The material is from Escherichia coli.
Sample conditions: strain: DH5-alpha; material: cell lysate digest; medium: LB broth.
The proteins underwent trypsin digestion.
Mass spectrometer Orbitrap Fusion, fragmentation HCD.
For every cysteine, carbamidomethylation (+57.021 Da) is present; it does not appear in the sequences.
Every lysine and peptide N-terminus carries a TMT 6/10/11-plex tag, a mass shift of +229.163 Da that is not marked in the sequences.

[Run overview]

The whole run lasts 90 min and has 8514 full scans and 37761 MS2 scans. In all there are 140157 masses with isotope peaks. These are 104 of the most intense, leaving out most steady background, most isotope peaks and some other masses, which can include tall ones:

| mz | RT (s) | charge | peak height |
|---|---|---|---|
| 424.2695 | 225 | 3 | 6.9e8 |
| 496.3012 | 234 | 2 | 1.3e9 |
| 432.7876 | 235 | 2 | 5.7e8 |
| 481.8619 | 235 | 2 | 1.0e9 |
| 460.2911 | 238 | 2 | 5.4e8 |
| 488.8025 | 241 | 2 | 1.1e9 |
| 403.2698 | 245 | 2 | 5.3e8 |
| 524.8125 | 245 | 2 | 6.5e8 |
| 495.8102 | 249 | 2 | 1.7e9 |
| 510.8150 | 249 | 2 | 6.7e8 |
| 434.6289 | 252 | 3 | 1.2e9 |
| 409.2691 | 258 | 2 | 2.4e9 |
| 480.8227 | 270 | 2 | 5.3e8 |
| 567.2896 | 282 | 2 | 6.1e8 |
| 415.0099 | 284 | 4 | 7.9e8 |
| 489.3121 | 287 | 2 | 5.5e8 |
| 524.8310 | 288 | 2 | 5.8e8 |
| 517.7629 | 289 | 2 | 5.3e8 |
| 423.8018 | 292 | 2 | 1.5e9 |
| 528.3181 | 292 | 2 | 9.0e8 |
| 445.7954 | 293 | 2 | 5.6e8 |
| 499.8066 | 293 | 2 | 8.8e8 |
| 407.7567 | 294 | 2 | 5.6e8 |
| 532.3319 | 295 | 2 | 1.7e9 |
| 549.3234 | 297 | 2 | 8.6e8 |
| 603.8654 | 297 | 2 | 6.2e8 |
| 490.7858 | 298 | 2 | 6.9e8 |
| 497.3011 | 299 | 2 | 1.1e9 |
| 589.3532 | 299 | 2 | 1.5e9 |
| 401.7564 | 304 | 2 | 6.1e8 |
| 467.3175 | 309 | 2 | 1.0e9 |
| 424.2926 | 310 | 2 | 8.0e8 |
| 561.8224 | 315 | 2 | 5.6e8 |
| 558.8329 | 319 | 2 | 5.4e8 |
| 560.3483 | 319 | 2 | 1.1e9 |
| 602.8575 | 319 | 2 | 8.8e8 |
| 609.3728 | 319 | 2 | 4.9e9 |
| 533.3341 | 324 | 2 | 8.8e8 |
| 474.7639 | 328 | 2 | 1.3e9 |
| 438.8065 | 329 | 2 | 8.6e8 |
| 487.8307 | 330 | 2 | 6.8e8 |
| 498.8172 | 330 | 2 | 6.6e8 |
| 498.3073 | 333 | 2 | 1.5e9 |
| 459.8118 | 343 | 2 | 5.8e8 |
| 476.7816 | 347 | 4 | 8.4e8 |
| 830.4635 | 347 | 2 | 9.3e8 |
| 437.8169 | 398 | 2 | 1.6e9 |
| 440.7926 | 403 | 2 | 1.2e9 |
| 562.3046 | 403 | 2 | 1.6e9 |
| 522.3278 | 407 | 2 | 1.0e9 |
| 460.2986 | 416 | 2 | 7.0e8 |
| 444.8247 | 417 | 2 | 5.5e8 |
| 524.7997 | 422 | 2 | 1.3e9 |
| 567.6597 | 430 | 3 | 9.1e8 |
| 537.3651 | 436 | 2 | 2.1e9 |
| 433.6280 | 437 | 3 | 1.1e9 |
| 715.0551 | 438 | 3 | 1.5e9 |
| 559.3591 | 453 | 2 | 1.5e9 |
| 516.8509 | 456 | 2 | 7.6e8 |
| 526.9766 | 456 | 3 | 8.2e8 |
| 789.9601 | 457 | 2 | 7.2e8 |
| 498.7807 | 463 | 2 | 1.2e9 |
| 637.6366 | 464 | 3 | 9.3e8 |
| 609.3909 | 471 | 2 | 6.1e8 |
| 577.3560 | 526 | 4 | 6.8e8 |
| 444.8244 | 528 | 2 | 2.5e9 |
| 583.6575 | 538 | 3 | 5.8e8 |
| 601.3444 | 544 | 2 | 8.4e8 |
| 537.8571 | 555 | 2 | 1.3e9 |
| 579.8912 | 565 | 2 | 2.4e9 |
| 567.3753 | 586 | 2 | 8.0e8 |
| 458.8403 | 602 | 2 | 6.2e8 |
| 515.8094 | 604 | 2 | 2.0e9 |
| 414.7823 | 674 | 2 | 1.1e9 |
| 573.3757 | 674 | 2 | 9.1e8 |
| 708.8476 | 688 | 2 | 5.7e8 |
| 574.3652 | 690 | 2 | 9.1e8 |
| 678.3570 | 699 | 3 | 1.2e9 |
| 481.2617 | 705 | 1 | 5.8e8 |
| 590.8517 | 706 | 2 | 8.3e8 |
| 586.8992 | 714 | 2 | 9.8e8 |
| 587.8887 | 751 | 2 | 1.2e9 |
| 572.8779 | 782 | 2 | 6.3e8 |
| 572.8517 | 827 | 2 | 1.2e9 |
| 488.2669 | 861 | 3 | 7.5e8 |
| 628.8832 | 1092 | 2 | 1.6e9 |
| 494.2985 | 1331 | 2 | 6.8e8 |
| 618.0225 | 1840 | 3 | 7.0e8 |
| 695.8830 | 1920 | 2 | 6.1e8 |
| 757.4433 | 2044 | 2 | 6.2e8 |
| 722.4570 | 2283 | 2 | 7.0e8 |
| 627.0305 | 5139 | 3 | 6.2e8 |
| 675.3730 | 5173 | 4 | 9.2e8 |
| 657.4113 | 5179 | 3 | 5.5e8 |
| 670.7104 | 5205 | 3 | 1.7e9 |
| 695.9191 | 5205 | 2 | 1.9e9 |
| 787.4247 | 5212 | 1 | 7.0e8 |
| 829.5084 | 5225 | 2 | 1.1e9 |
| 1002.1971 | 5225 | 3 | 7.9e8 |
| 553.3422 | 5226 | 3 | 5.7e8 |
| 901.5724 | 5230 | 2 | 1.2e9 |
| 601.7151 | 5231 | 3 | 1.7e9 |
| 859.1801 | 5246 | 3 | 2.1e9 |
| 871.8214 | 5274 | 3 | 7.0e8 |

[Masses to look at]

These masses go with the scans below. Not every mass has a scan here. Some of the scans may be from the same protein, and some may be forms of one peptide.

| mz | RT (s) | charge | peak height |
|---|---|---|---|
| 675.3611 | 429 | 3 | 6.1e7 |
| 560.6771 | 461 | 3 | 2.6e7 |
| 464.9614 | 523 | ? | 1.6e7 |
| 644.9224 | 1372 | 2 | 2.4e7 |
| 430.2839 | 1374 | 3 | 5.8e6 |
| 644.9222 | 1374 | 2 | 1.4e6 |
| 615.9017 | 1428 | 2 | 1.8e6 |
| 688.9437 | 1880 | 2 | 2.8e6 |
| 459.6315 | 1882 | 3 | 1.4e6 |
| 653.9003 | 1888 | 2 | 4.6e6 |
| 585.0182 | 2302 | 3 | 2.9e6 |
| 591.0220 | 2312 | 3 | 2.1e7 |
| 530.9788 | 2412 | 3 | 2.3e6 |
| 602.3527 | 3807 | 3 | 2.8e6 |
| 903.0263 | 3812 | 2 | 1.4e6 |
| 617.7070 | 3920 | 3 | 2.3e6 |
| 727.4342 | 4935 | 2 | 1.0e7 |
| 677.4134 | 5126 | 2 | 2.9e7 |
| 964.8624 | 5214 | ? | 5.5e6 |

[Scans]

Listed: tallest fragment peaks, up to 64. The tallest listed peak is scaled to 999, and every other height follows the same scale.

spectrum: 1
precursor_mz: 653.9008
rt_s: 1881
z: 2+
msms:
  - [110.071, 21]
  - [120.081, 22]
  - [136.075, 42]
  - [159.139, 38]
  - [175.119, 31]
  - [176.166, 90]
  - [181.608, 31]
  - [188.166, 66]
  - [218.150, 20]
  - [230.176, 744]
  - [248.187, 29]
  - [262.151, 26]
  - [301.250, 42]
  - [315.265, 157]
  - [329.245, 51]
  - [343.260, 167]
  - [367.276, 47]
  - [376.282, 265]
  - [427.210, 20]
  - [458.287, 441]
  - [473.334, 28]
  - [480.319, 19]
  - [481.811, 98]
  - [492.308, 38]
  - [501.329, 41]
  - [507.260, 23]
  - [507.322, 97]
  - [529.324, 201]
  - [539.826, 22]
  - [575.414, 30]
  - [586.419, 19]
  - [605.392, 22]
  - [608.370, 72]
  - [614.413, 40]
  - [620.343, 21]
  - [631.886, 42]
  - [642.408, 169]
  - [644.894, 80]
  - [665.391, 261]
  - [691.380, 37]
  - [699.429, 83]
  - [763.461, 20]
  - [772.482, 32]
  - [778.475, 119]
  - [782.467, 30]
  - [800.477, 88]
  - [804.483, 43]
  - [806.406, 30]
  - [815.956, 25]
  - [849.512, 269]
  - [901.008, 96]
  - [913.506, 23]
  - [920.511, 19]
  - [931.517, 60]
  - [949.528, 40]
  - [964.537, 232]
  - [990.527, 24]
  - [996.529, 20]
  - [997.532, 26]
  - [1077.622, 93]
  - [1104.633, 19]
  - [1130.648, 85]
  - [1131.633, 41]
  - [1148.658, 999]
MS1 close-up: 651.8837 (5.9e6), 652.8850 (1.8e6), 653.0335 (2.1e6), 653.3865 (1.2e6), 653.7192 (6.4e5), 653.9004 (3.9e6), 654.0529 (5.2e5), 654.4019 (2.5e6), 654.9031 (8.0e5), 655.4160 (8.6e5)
Matches:
  IDALGTMK [confident, 99%]
Peaks accounted for: a1 (315.265), b1 (343.260), y1 (376.282), b2 (458.287), a3 (501.329), y2 (507.322), b3 (529.324), y3 (608.370), a4 (614.413), b4 (642.408), precursor-H2O²⁺ (644.894), y4 (665.391), b5 (699.429), a6 (772.482), y5 (778.475), b6-H2O (782.467), b6 (800.477), y6 (849.512), b7-H2O (913.506), b7 (931.517), y7 (964.537)

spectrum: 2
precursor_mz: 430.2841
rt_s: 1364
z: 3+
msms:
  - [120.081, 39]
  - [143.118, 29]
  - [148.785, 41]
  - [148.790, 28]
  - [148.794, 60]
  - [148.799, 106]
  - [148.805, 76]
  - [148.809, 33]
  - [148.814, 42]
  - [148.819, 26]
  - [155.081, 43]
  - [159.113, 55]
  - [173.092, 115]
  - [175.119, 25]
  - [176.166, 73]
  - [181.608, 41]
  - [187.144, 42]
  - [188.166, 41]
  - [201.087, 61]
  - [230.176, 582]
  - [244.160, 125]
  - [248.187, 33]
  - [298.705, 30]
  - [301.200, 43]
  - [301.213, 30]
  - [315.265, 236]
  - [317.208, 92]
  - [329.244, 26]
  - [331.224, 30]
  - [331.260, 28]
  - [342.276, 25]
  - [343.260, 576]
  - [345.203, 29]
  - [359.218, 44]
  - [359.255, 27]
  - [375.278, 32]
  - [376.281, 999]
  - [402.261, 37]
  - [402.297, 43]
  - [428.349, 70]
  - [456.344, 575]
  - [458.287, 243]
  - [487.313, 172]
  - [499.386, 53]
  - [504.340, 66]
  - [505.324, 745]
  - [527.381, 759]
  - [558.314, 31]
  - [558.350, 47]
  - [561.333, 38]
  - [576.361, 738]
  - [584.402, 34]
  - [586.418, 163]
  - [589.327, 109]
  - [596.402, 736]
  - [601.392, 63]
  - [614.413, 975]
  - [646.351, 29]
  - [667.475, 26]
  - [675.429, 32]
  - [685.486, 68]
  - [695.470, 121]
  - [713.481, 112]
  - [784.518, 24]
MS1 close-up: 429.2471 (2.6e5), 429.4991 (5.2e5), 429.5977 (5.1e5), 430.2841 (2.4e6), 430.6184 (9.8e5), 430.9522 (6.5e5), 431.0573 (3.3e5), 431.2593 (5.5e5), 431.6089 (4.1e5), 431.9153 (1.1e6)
Matches:
  IIASVAEK [confident, 99%]
Peaks accounted for: y2-H2O²⁺ (244.160), a1 (315.265), b1 (343.260), y1-NH3 (359.255), y1 (376.281), a2 (428.349), b2 (456.344), y2-H2O (487.313), a3 (499.386), y2 (505.324), b3 (527.381), y3-H2O (558.350), y3 (576.361), a4 (586.418), b4-H2O (596.402), b4 (614.413), y4 (675.429), a5 (685.486), b5-H2O (695.470), b5 (713.481), b6 (784.518)

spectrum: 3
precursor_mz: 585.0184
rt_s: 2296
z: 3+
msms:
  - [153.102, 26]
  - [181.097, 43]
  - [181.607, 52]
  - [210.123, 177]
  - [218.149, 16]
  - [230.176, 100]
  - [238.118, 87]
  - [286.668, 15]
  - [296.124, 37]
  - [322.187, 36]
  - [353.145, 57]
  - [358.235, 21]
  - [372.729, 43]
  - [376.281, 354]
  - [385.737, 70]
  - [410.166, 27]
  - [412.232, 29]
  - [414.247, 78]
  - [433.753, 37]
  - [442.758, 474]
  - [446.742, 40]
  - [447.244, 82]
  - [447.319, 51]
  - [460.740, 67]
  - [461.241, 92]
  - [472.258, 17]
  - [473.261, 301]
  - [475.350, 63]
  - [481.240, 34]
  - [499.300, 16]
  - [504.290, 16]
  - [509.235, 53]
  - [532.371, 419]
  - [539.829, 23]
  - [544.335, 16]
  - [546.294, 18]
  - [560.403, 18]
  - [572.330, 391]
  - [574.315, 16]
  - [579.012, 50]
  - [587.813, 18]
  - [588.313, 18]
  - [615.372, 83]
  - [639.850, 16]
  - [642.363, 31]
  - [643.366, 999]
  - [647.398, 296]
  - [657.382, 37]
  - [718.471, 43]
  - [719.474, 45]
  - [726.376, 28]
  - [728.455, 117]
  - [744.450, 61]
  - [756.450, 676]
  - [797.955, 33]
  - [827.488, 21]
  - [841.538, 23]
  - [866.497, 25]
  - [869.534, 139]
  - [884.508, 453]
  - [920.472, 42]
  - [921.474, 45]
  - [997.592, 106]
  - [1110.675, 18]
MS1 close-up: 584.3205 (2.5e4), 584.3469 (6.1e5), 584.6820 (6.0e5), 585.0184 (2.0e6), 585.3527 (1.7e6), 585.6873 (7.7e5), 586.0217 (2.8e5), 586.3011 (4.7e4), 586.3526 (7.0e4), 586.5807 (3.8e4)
Matches:
  GADVALIGT(-h2o)PDGVK [probable, 90%]
Peaks accounted for: int T(-h2o)P-CO (153.102), int T(-h2o)P (181.097), int GT(-h2o)P (238.118), int T(-h2o)PD (296.124), int GT(-h2o)PD (353.145), b2 (358.235), y5²⁺ (372.729), y1 (376.281), y6²⁺ (414.247), y7-H2O²⁺ (433.753), y7²⁺ (442.758), b3 (473.261), y2 (475.350), y8²⁺ (499.300), y3 (532.371), a4 (544.335), b4 (572.330), precursor-H2O³⁺ (579.012), a5 (615.372), b5 (643.366), y4 (647.398), a6 (728.455), y5 (744.450), b6 (756.450), y6 (827.488), a7 (841.538), y7-H2O (866.497), b7 (869.534), y7 (884.508), y8 (997.592), y9 (1110.675)

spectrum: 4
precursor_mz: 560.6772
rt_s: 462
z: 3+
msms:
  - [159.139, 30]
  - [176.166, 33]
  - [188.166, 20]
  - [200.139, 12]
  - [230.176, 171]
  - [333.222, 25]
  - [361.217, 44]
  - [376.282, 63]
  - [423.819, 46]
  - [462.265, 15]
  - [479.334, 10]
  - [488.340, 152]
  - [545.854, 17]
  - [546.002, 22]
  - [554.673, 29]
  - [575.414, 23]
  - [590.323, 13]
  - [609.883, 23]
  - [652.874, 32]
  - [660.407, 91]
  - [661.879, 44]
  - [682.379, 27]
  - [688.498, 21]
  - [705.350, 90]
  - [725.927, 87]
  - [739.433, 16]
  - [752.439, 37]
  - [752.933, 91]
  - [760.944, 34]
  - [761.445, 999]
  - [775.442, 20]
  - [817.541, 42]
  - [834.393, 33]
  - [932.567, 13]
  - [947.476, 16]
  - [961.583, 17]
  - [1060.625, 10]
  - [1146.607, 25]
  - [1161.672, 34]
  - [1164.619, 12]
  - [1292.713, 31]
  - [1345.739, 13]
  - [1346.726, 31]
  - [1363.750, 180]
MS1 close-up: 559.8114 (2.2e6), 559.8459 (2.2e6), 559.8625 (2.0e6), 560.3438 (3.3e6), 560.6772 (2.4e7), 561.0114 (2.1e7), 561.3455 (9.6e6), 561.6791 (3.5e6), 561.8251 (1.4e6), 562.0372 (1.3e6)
Matches:
  MTQDELKK [confident, 99%]
Peaks accounted for: a1 (333.222), b1 (361.217), y1 (376.282), y3²⁺ (423.819), b2 (462.265), y4-H2O²⁺ (479.334), y4²⁺ (488.340), y5²⁺ (545.854), precursor-H2O³⁺ (554.673), b3 (590.323), y6²⁺ (609.883), b7²⁺ (652.874), y7²⁺ (660.407), b4 (705.350), b5 (834.393), b6 (947.476)

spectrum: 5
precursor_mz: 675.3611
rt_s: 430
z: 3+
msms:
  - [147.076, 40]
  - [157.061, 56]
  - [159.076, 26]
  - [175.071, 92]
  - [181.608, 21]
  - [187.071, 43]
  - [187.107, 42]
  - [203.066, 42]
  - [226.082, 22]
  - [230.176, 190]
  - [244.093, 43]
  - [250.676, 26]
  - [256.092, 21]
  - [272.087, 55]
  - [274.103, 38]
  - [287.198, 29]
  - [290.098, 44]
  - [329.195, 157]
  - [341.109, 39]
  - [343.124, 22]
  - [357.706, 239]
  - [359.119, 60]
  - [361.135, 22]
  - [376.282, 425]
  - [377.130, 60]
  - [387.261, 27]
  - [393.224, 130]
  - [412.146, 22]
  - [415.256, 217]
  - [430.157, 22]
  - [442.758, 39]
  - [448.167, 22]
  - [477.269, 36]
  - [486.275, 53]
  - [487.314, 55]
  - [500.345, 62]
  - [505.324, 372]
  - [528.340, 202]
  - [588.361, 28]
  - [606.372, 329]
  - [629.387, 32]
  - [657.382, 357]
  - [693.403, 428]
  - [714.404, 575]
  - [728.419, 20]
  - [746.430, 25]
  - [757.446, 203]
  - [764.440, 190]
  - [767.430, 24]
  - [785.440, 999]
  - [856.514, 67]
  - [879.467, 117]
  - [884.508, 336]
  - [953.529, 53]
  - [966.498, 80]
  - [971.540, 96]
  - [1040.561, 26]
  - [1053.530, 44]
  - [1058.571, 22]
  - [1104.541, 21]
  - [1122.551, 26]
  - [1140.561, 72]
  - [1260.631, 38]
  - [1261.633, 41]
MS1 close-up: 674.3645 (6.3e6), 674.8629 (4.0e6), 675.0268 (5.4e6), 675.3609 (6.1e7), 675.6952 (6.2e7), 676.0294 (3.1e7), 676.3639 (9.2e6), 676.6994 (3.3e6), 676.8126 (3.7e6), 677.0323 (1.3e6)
Matches:
  GQIEGAVSSSDASTEK [confident, 99%]
Peaks accounted for: int SS-CO (147.076), int SS-H2O (157.061), int AS (159.076), int SS (175.071), int EG (187.071), int VS (187.107), int SD (203.066), int SDA-H2O (256.092), int SSD-H2O (272.087), int SDA (274.103), b1 (287.198), int SSD (290.098), int SSDA (361.135), y1 (376.282), int SSSD (377.130), a2 (387.261), b2 (415.256), y2-H2O (487.314), a3 (500.345), y2 (505.324), b3 (528.340), y3-H2O (588.361), y3 (606.372), a4 (629.387), b4 (657.382), y4 (693.403), b5 (714.404), y5-H2O (746.430), a6 (757.446), y5 (764.440), b6-H2O (767.430), b6 (785.440), a7 (856.514), y6 (879.467), b7 (884.508), b8-H2O (953.529), y7 (966.498), b8 (971.540), b9-H2O (1040.561), y8 (1053.530), b9 (1058.571), y9-H2O (1122.551), y9 (1140.561), b11 (1260.631), b11+i (1261.633)

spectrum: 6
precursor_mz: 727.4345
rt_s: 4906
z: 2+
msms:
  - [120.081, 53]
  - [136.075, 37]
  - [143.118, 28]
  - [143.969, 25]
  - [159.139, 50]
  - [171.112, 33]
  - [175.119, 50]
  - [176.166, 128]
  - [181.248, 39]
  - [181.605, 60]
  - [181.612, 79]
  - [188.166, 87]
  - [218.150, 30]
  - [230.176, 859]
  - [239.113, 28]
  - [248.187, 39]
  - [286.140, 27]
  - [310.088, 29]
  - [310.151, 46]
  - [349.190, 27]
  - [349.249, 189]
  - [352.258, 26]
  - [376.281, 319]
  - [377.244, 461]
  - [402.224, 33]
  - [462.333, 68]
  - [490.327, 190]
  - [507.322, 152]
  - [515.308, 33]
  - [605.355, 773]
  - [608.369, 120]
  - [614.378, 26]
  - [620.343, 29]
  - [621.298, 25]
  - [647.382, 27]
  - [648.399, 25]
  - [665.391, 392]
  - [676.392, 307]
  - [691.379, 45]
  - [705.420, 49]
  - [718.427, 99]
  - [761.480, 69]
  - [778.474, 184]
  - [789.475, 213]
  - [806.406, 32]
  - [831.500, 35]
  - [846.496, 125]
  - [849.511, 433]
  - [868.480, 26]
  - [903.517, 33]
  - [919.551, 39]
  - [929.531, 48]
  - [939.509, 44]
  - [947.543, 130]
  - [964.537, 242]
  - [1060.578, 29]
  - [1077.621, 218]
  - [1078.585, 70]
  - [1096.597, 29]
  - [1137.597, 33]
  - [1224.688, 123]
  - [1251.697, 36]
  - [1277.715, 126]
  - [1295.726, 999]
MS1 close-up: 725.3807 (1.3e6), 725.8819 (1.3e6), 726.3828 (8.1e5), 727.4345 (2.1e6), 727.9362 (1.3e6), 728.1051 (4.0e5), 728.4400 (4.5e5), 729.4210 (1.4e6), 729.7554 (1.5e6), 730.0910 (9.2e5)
Relative to scan 1, the neutral mass is about 147.07 Da heavier. Shared peaks include scan 1's y1, y2, y3, y4, y5, y6 and y7. Moved by the same mass: that scan's b1 to 490.327 (b2 here), b2 to 605.355 (b3 here), b3 to 676.392 (b4 here), b4 to 789.475 (b5 here), b5 to 846.496 (b6 here).
Matches:
  FIDALGTMK [confident, 99%]
Peaks accounted for: imm F (120.081), int LG-CO (143.118), int LG (171.112), a1 (349.249), y1 (376.281), b1 (377.244), a2 (462.333), b2 (490.327), y2 (507.322), b3 (605.355), y3 (608.369), y4-H2O (647.382), a4 (648.399), y4 (665.391), b4 (676.392), precursor-H2O²⁺ (718.427), a5 (761.480), y5 (778.474), b5 (789.475), y6-H2O (831.500), b6 (846.496), y6 (849.511), a7 (919.551), b7-H2O (929.531), b7 (947.543), y7 (964.537), b8-H2O (1060.578), y8 (1077.621), b8 (1078.585)

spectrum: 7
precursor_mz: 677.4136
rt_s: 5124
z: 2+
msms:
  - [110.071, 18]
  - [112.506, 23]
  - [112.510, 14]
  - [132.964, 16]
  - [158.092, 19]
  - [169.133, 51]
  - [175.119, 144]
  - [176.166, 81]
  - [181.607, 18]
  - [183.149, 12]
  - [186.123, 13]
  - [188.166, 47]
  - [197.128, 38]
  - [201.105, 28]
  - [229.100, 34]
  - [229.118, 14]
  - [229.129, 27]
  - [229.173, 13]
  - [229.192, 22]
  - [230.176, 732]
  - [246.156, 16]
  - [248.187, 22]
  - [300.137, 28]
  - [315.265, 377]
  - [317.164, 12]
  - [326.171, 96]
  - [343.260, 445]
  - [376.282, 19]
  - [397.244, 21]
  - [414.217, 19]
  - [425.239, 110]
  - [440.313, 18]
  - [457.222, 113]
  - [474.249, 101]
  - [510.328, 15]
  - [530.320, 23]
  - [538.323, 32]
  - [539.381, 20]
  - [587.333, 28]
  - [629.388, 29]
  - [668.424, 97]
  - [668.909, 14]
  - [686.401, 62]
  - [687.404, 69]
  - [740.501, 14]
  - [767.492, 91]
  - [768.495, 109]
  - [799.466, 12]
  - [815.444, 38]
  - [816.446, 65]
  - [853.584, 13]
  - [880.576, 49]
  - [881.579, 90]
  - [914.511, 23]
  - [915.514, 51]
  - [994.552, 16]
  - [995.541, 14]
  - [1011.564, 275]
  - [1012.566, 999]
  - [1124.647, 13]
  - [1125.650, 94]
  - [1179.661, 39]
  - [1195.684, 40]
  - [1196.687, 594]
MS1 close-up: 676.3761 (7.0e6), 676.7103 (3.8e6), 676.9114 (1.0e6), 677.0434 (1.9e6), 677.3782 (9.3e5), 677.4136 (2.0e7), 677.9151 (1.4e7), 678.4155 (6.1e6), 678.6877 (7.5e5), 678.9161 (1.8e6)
Matches:
  LPVEVIPMAR [confident, 99%]
Peaks accounted for: y1-NH3 (158.092), y1 (175.119), y2-NH3 (229.129), y2 (246.156), int PMA (300.137), int PVE (326.171), int PVEV (425.239), y4-NH3 (457.222), y4 (474.249), int PVEVI (538.323), y5 (587.333), b4 (668.424), y6 (686.401), b5 (767.492), y7 (815.444), b6 (880.576), y8 (914.511), y9 (1011.564)

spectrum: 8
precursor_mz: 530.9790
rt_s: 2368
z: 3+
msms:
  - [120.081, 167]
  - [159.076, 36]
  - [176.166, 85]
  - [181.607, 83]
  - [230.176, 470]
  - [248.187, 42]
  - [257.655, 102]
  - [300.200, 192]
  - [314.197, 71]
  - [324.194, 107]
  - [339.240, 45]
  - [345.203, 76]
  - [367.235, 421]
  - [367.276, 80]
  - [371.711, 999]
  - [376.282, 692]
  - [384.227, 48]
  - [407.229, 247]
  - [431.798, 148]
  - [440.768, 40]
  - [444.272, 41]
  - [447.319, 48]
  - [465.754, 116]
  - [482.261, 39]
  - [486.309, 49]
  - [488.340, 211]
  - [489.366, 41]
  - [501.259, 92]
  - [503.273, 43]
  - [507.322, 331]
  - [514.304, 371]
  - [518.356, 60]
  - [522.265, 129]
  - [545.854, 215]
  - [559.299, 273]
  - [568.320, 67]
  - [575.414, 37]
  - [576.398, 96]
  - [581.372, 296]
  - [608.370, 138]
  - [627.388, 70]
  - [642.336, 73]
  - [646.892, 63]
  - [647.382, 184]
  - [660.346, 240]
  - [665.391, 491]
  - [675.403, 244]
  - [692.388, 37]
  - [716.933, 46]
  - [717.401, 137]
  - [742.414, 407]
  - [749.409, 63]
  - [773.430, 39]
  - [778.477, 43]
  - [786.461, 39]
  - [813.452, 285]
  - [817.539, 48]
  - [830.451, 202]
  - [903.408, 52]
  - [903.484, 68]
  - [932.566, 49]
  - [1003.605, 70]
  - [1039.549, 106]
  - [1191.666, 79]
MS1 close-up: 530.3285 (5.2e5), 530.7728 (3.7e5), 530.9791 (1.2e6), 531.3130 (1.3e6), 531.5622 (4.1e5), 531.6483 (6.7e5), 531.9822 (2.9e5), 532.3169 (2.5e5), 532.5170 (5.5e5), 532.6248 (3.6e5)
Against scan 6, this peptide measures about 137.06 Da heavier. The peaks in common include scan 6's y1, y2, y3, y4 and y5. Shifted by that mass: scan 6's b1 to 514.304 (b2 here), b2 to 627.388 (b3 here), b3 to 742.414 (b4 here), b4 to 813.452 (b5 here).
Matches:
  HFIDALGTMK [confident, 99%]
Peaks accounted for: imm F (120.081), int GT (159.076), b2²⁺ (257.655), b3²⁺ (314.197), y4-H2O²⁺ (324.194), a1 (339.240), b1 (367.235), b4²⁺ (371.711), y1 (376.282), b5²⁺ (407.229), a2 (486.309), y2 (507.322), b2 (514.304), y3 (608.370), b3 (627.388), y4-H2O (647.382), y4 (665.391), b4 (742.414), y5 (778.477), b5 (813.452)

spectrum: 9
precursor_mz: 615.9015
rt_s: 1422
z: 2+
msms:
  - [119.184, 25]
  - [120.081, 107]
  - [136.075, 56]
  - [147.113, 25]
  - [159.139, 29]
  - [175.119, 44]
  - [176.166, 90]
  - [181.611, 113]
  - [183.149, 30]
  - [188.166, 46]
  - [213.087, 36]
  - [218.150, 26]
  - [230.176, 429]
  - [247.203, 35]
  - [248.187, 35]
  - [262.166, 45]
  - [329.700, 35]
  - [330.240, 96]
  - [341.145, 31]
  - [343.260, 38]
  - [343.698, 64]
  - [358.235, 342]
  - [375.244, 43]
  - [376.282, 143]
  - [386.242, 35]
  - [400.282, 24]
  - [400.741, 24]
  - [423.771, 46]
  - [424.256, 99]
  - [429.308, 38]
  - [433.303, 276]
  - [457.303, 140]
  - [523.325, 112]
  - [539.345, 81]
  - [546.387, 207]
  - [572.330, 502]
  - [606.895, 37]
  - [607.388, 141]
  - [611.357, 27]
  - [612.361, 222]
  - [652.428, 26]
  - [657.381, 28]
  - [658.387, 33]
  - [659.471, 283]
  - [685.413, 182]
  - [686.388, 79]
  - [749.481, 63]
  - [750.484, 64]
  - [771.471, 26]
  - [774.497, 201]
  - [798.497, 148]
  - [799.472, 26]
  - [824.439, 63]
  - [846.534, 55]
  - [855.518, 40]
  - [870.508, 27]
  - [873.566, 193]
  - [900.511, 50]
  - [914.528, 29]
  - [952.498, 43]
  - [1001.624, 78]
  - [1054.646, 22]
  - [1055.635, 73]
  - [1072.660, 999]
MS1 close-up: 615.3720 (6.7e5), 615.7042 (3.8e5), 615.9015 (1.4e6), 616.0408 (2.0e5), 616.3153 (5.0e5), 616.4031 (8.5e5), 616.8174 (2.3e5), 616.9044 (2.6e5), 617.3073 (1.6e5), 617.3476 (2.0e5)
Matches:
  QVDILGK [confident, 99%]
Peaks accounted for: y4²⁺ (330.240), b1 (358.235), y1 (376.282), a2 (429.308), y2 (433.303), b2 (457.303), y3 (546.387), b3 (572.330), precursor-H2O²⁺ (606.895), precursor-NH3²⁺ (607.388), y4 (659.471), b4 (685.413), y5 (774.497), b5 (798.497), b6 (855.518), y6 (873.566)

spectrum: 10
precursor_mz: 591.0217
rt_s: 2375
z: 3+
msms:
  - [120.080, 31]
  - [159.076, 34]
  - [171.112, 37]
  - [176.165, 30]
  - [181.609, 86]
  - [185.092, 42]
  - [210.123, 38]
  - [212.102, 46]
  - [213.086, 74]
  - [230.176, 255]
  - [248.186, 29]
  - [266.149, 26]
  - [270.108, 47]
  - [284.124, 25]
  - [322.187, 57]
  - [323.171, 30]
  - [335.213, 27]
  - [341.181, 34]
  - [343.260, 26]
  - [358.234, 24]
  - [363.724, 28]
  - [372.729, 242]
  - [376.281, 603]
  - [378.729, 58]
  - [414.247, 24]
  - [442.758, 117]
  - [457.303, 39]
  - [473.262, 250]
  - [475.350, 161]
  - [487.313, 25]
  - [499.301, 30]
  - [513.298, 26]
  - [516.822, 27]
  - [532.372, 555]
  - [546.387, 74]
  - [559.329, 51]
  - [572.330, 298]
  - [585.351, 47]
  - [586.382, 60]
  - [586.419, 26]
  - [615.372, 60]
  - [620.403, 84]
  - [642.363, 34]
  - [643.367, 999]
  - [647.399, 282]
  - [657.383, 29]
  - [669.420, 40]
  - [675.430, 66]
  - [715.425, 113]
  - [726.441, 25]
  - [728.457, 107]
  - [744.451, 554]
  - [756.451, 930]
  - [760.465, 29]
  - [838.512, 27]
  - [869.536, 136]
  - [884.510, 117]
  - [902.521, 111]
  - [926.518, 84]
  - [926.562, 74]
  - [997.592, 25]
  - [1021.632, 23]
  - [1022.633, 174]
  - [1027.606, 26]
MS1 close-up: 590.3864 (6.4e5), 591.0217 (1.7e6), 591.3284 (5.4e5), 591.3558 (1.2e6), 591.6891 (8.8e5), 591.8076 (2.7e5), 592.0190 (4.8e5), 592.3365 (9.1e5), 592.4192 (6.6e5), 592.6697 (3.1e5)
Against scan 3, this peptide measures about 18.01 Da heavier. Recurring here: that scan's b6, b7, y1, y2, y3, y4, y5 and y5²⁺. Moved by the same mass: that scan's y7 to 902.521.
Matches:
  GADVALIGTPDGVK [confident, 99%]
Peaks accounted for: int GT (159.076), b2 (358.234), y5-H2O²⁺ (363.724), y5²⁺ (372.729), y1 (376.281), y6-H2O²⁺ (414.247), y7-H2O²⁺ (442.758), b3 (473.262), y2 (475.350), y8-H2O²⁺ (499.301), y3 (532.372), b4 (572.330), precursor-NH3³⁺ (585.351), a5 (615.372), b5 (643.367), y4 (647.399), y5-H2O (726.441), a6 (728.457), y5 (744.451), b6 (756.451), b7 (869.536), y7-H2O (884.510), y7 (902.521), b8 (926.562), y8-H2O (997.592), b9 (1027.606)

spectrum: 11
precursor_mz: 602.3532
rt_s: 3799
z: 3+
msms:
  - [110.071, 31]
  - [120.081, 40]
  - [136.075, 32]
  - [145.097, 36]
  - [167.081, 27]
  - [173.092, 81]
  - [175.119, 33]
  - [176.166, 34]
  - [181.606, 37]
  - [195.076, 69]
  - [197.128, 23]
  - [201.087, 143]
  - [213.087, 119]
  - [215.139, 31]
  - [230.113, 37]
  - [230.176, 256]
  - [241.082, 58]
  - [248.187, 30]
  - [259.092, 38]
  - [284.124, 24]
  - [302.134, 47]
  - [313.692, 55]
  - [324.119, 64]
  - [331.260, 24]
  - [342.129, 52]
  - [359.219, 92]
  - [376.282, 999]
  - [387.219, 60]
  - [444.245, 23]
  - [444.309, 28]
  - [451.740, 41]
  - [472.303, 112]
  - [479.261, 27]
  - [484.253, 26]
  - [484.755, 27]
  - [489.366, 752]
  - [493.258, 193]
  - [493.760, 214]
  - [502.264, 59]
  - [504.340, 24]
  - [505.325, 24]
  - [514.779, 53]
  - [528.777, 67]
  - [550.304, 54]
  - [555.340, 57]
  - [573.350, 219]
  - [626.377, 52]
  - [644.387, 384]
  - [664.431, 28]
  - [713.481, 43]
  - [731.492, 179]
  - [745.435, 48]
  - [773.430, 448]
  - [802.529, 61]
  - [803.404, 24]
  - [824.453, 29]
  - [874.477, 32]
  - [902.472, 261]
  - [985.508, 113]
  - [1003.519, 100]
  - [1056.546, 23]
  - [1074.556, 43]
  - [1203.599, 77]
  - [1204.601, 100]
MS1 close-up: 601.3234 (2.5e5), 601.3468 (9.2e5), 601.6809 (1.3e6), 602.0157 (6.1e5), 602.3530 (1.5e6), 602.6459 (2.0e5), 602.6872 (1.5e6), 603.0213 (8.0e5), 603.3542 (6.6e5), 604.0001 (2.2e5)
Matches:
  EITAEETAELLK [confident, 99%]
Peaks accounted for: int TA-CO (145.097), int TA (173.092), int IT-H2O (197.128), int AE (201.087), int IT (215.139), int EE-H2O (241.082), int EE (259.092), int TAE-H2O (284.124), int TAE (302.134), b1 (359.219), y1 (376.282), a2 (444.309), b2 (472.303), y2 (489.366), b3-H2O (555.340), b3 (573.350), b4-H2O (626.377), b4 (644.387), y4-H2O (713.481), y4 (731.492), a5 (745.435), b5 (773.430), y5 (802.529), a6 (874.477), b6 (902.472), b7-H2O (985.508), b7 (1003.519), b8-H2O (1056.546), b8 (1074.556), b9 (1203.599), b9+i (1204.601)

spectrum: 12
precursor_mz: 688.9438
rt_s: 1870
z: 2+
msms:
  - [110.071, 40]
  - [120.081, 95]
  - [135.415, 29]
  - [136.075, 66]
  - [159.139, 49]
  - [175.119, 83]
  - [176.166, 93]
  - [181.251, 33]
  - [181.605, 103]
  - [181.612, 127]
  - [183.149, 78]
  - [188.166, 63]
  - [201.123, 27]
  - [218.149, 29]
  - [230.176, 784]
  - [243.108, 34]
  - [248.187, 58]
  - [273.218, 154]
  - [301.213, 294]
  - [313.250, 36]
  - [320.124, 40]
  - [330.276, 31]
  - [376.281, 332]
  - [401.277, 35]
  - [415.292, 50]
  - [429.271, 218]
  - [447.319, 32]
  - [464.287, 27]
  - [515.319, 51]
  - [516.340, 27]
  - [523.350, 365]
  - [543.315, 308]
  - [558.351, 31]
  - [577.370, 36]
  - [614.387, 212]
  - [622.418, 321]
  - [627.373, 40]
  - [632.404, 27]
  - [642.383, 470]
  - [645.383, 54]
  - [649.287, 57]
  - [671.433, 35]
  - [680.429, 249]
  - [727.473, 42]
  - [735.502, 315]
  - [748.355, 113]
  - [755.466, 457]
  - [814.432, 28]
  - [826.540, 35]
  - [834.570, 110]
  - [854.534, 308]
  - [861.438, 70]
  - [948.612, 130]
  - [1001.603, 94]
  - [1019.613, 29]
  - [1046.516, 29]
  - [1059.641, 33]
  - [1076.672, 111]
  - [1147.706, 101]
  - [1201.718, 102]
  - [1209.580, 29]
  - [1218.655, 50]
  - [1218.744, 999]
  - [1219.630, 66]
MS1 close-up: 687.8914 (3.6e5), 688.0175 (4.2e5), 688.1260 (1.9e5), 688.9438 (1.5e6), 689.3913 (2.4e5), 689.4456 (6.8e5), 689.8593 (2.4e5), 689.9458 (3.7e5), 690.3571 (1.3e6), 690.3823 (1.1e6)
Matches:
  AQNVIVFK [confident, 99%]
Peaks accounted for: imm F (120.081), int QN (243.108), a1 (273.218), b1 (301.213), y1 (376.281), a2 (401.277), b2 (429.271), a3 (515.319), y2 (523.350), b3 (543.315), a4 (614.387), y3 (622.418), b4 (642.383), precursor-NH3²⁺ (680.429), a5 (727.473), y4 (735.502), b5 (755.466), a6 (826.540), y5 (834.570), b6 (854.534), y6 (948.612), b7 (1001.603), y7-NH3 (1059.641), y7 (1076.672)

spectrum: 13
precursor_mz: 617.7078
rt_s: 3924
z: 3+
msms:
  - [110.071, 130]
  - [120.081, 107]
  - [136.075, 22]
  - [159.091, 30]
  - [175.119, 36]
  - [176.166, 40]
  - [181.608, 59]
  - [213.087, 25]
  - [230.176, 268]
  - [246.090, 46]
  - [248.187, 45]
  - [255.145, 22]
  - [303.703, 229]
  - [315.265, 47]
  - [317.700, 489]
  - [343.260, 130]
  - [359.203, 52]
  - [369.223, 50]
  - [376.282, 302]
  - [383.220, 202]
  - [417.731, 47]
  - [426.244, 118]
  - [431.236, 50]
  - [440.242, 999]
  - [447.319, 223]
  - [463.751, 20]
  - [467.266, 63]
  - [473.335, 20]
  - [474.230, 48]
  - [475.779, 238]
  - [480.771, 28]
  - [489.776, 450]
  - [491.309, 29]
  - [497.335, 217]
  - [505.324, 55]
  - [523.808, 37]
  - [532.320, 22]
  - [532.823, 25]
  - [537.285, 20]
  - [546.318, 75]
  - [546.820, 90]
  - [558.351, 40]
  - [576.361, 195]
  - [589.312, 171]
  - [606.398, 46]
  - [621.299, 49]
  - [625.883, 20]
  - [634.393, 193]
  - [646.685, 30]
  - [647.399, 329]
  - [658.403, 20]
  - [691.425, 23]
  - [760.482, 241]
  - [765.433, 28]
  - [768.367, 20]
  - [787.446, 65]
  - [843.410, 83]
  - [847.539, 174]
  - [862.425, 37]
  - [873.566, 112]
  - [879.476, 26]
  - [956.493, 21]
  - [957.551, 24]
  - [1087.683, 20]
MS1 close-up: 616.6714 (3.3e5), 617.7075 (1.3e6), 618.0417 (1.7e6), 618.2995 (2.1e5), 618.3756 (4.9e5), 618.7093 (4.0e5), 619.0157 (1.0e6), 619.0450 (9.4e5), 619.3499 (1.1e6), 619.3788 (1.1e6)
Matches:
  LPGHMNVLLAEAK [confident, 99%]
Peaks accounted for: imm H (110.071), int MN (246.090), a1 (315.265), b4²⁺ (317.700), b1 (343.260), y1 (376.282), b5²⁺ (383.220), b6-H2O²⁺ (431.236), b6²⁺ (440.242), y2 (447.319), b7-H2O²⁺ (480.771), b7²⁺ (489.776), b3 (497.335), b8²⁺ (546.318), b8²⁺+i (546.820), y3-H2O (558.351), y3 (576.361), a4 (606.398), b4 (634.393), y4 (647.399), y5 (760.482), b5 (765.433), y6 (873.566), b6 (879.476)

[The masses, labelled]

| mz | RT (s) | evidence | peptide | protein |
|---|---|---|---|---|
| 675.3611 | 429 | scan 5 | GQIEGAVSSSDASTEK | rpiA |
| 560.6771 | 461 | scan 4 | MTQDELKK | rpiA |
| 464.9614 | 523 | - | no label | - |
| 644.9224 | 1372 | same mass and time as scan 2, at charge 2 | IIASVAEK | rpiA |
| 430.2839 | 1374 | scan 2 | IIASVAEK | rpiA |
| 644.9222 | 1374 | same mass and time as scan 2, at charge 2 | IIASVAEK | rpiA |
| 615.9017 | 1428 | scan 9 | QVDILGK | rpiA |
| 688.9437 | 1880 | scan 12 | AQNVIVFK | pntB |
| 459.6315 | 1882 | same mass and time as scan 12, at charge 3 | AQNVIVFK | pntB |
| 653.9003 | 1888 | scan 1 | IDALGTMK | rpiA |
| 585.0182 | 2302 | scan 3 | GADVALIGT(-h2o)PDGVK | rpiA |
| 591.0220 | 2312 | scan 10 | GADVALIGTPDGVK | rpiA |
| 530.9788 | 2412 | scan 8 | HFIDALGTMK | rpiA |
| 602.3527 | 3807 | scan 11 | EITAEETAELLK | pntB |
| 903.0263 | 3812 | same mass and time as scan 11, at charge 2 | EITAEETAELLK | pntB |
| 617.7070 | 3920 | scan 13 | LPGHMNVLLAEAK | pntB |
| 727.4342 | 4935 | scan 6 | FIDALGTMK | rpiA |
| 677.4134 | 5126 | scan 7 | LPVEVIPMAR | rpiA |
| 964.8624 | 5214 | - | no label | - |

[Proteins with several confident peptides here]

- Scans 1, 2, 3, 4, 5, 6, 7, 8, 9 and 10: 9 peptides of Ribose-5-phosphate isomerase A (rpiA, P0A7Z2). These scans cover residues 1-8, 34-59, 105-112, 122-128, 131-140 and 202-215 of its 219 residues.
- Scans 11, 12 and 13: 3 peptides of NAD(P) transhydrogenase subunit beta (pntB, P0AB69). These scans cover residues 293-304, 351-363 and 417-424 of its 462 residues.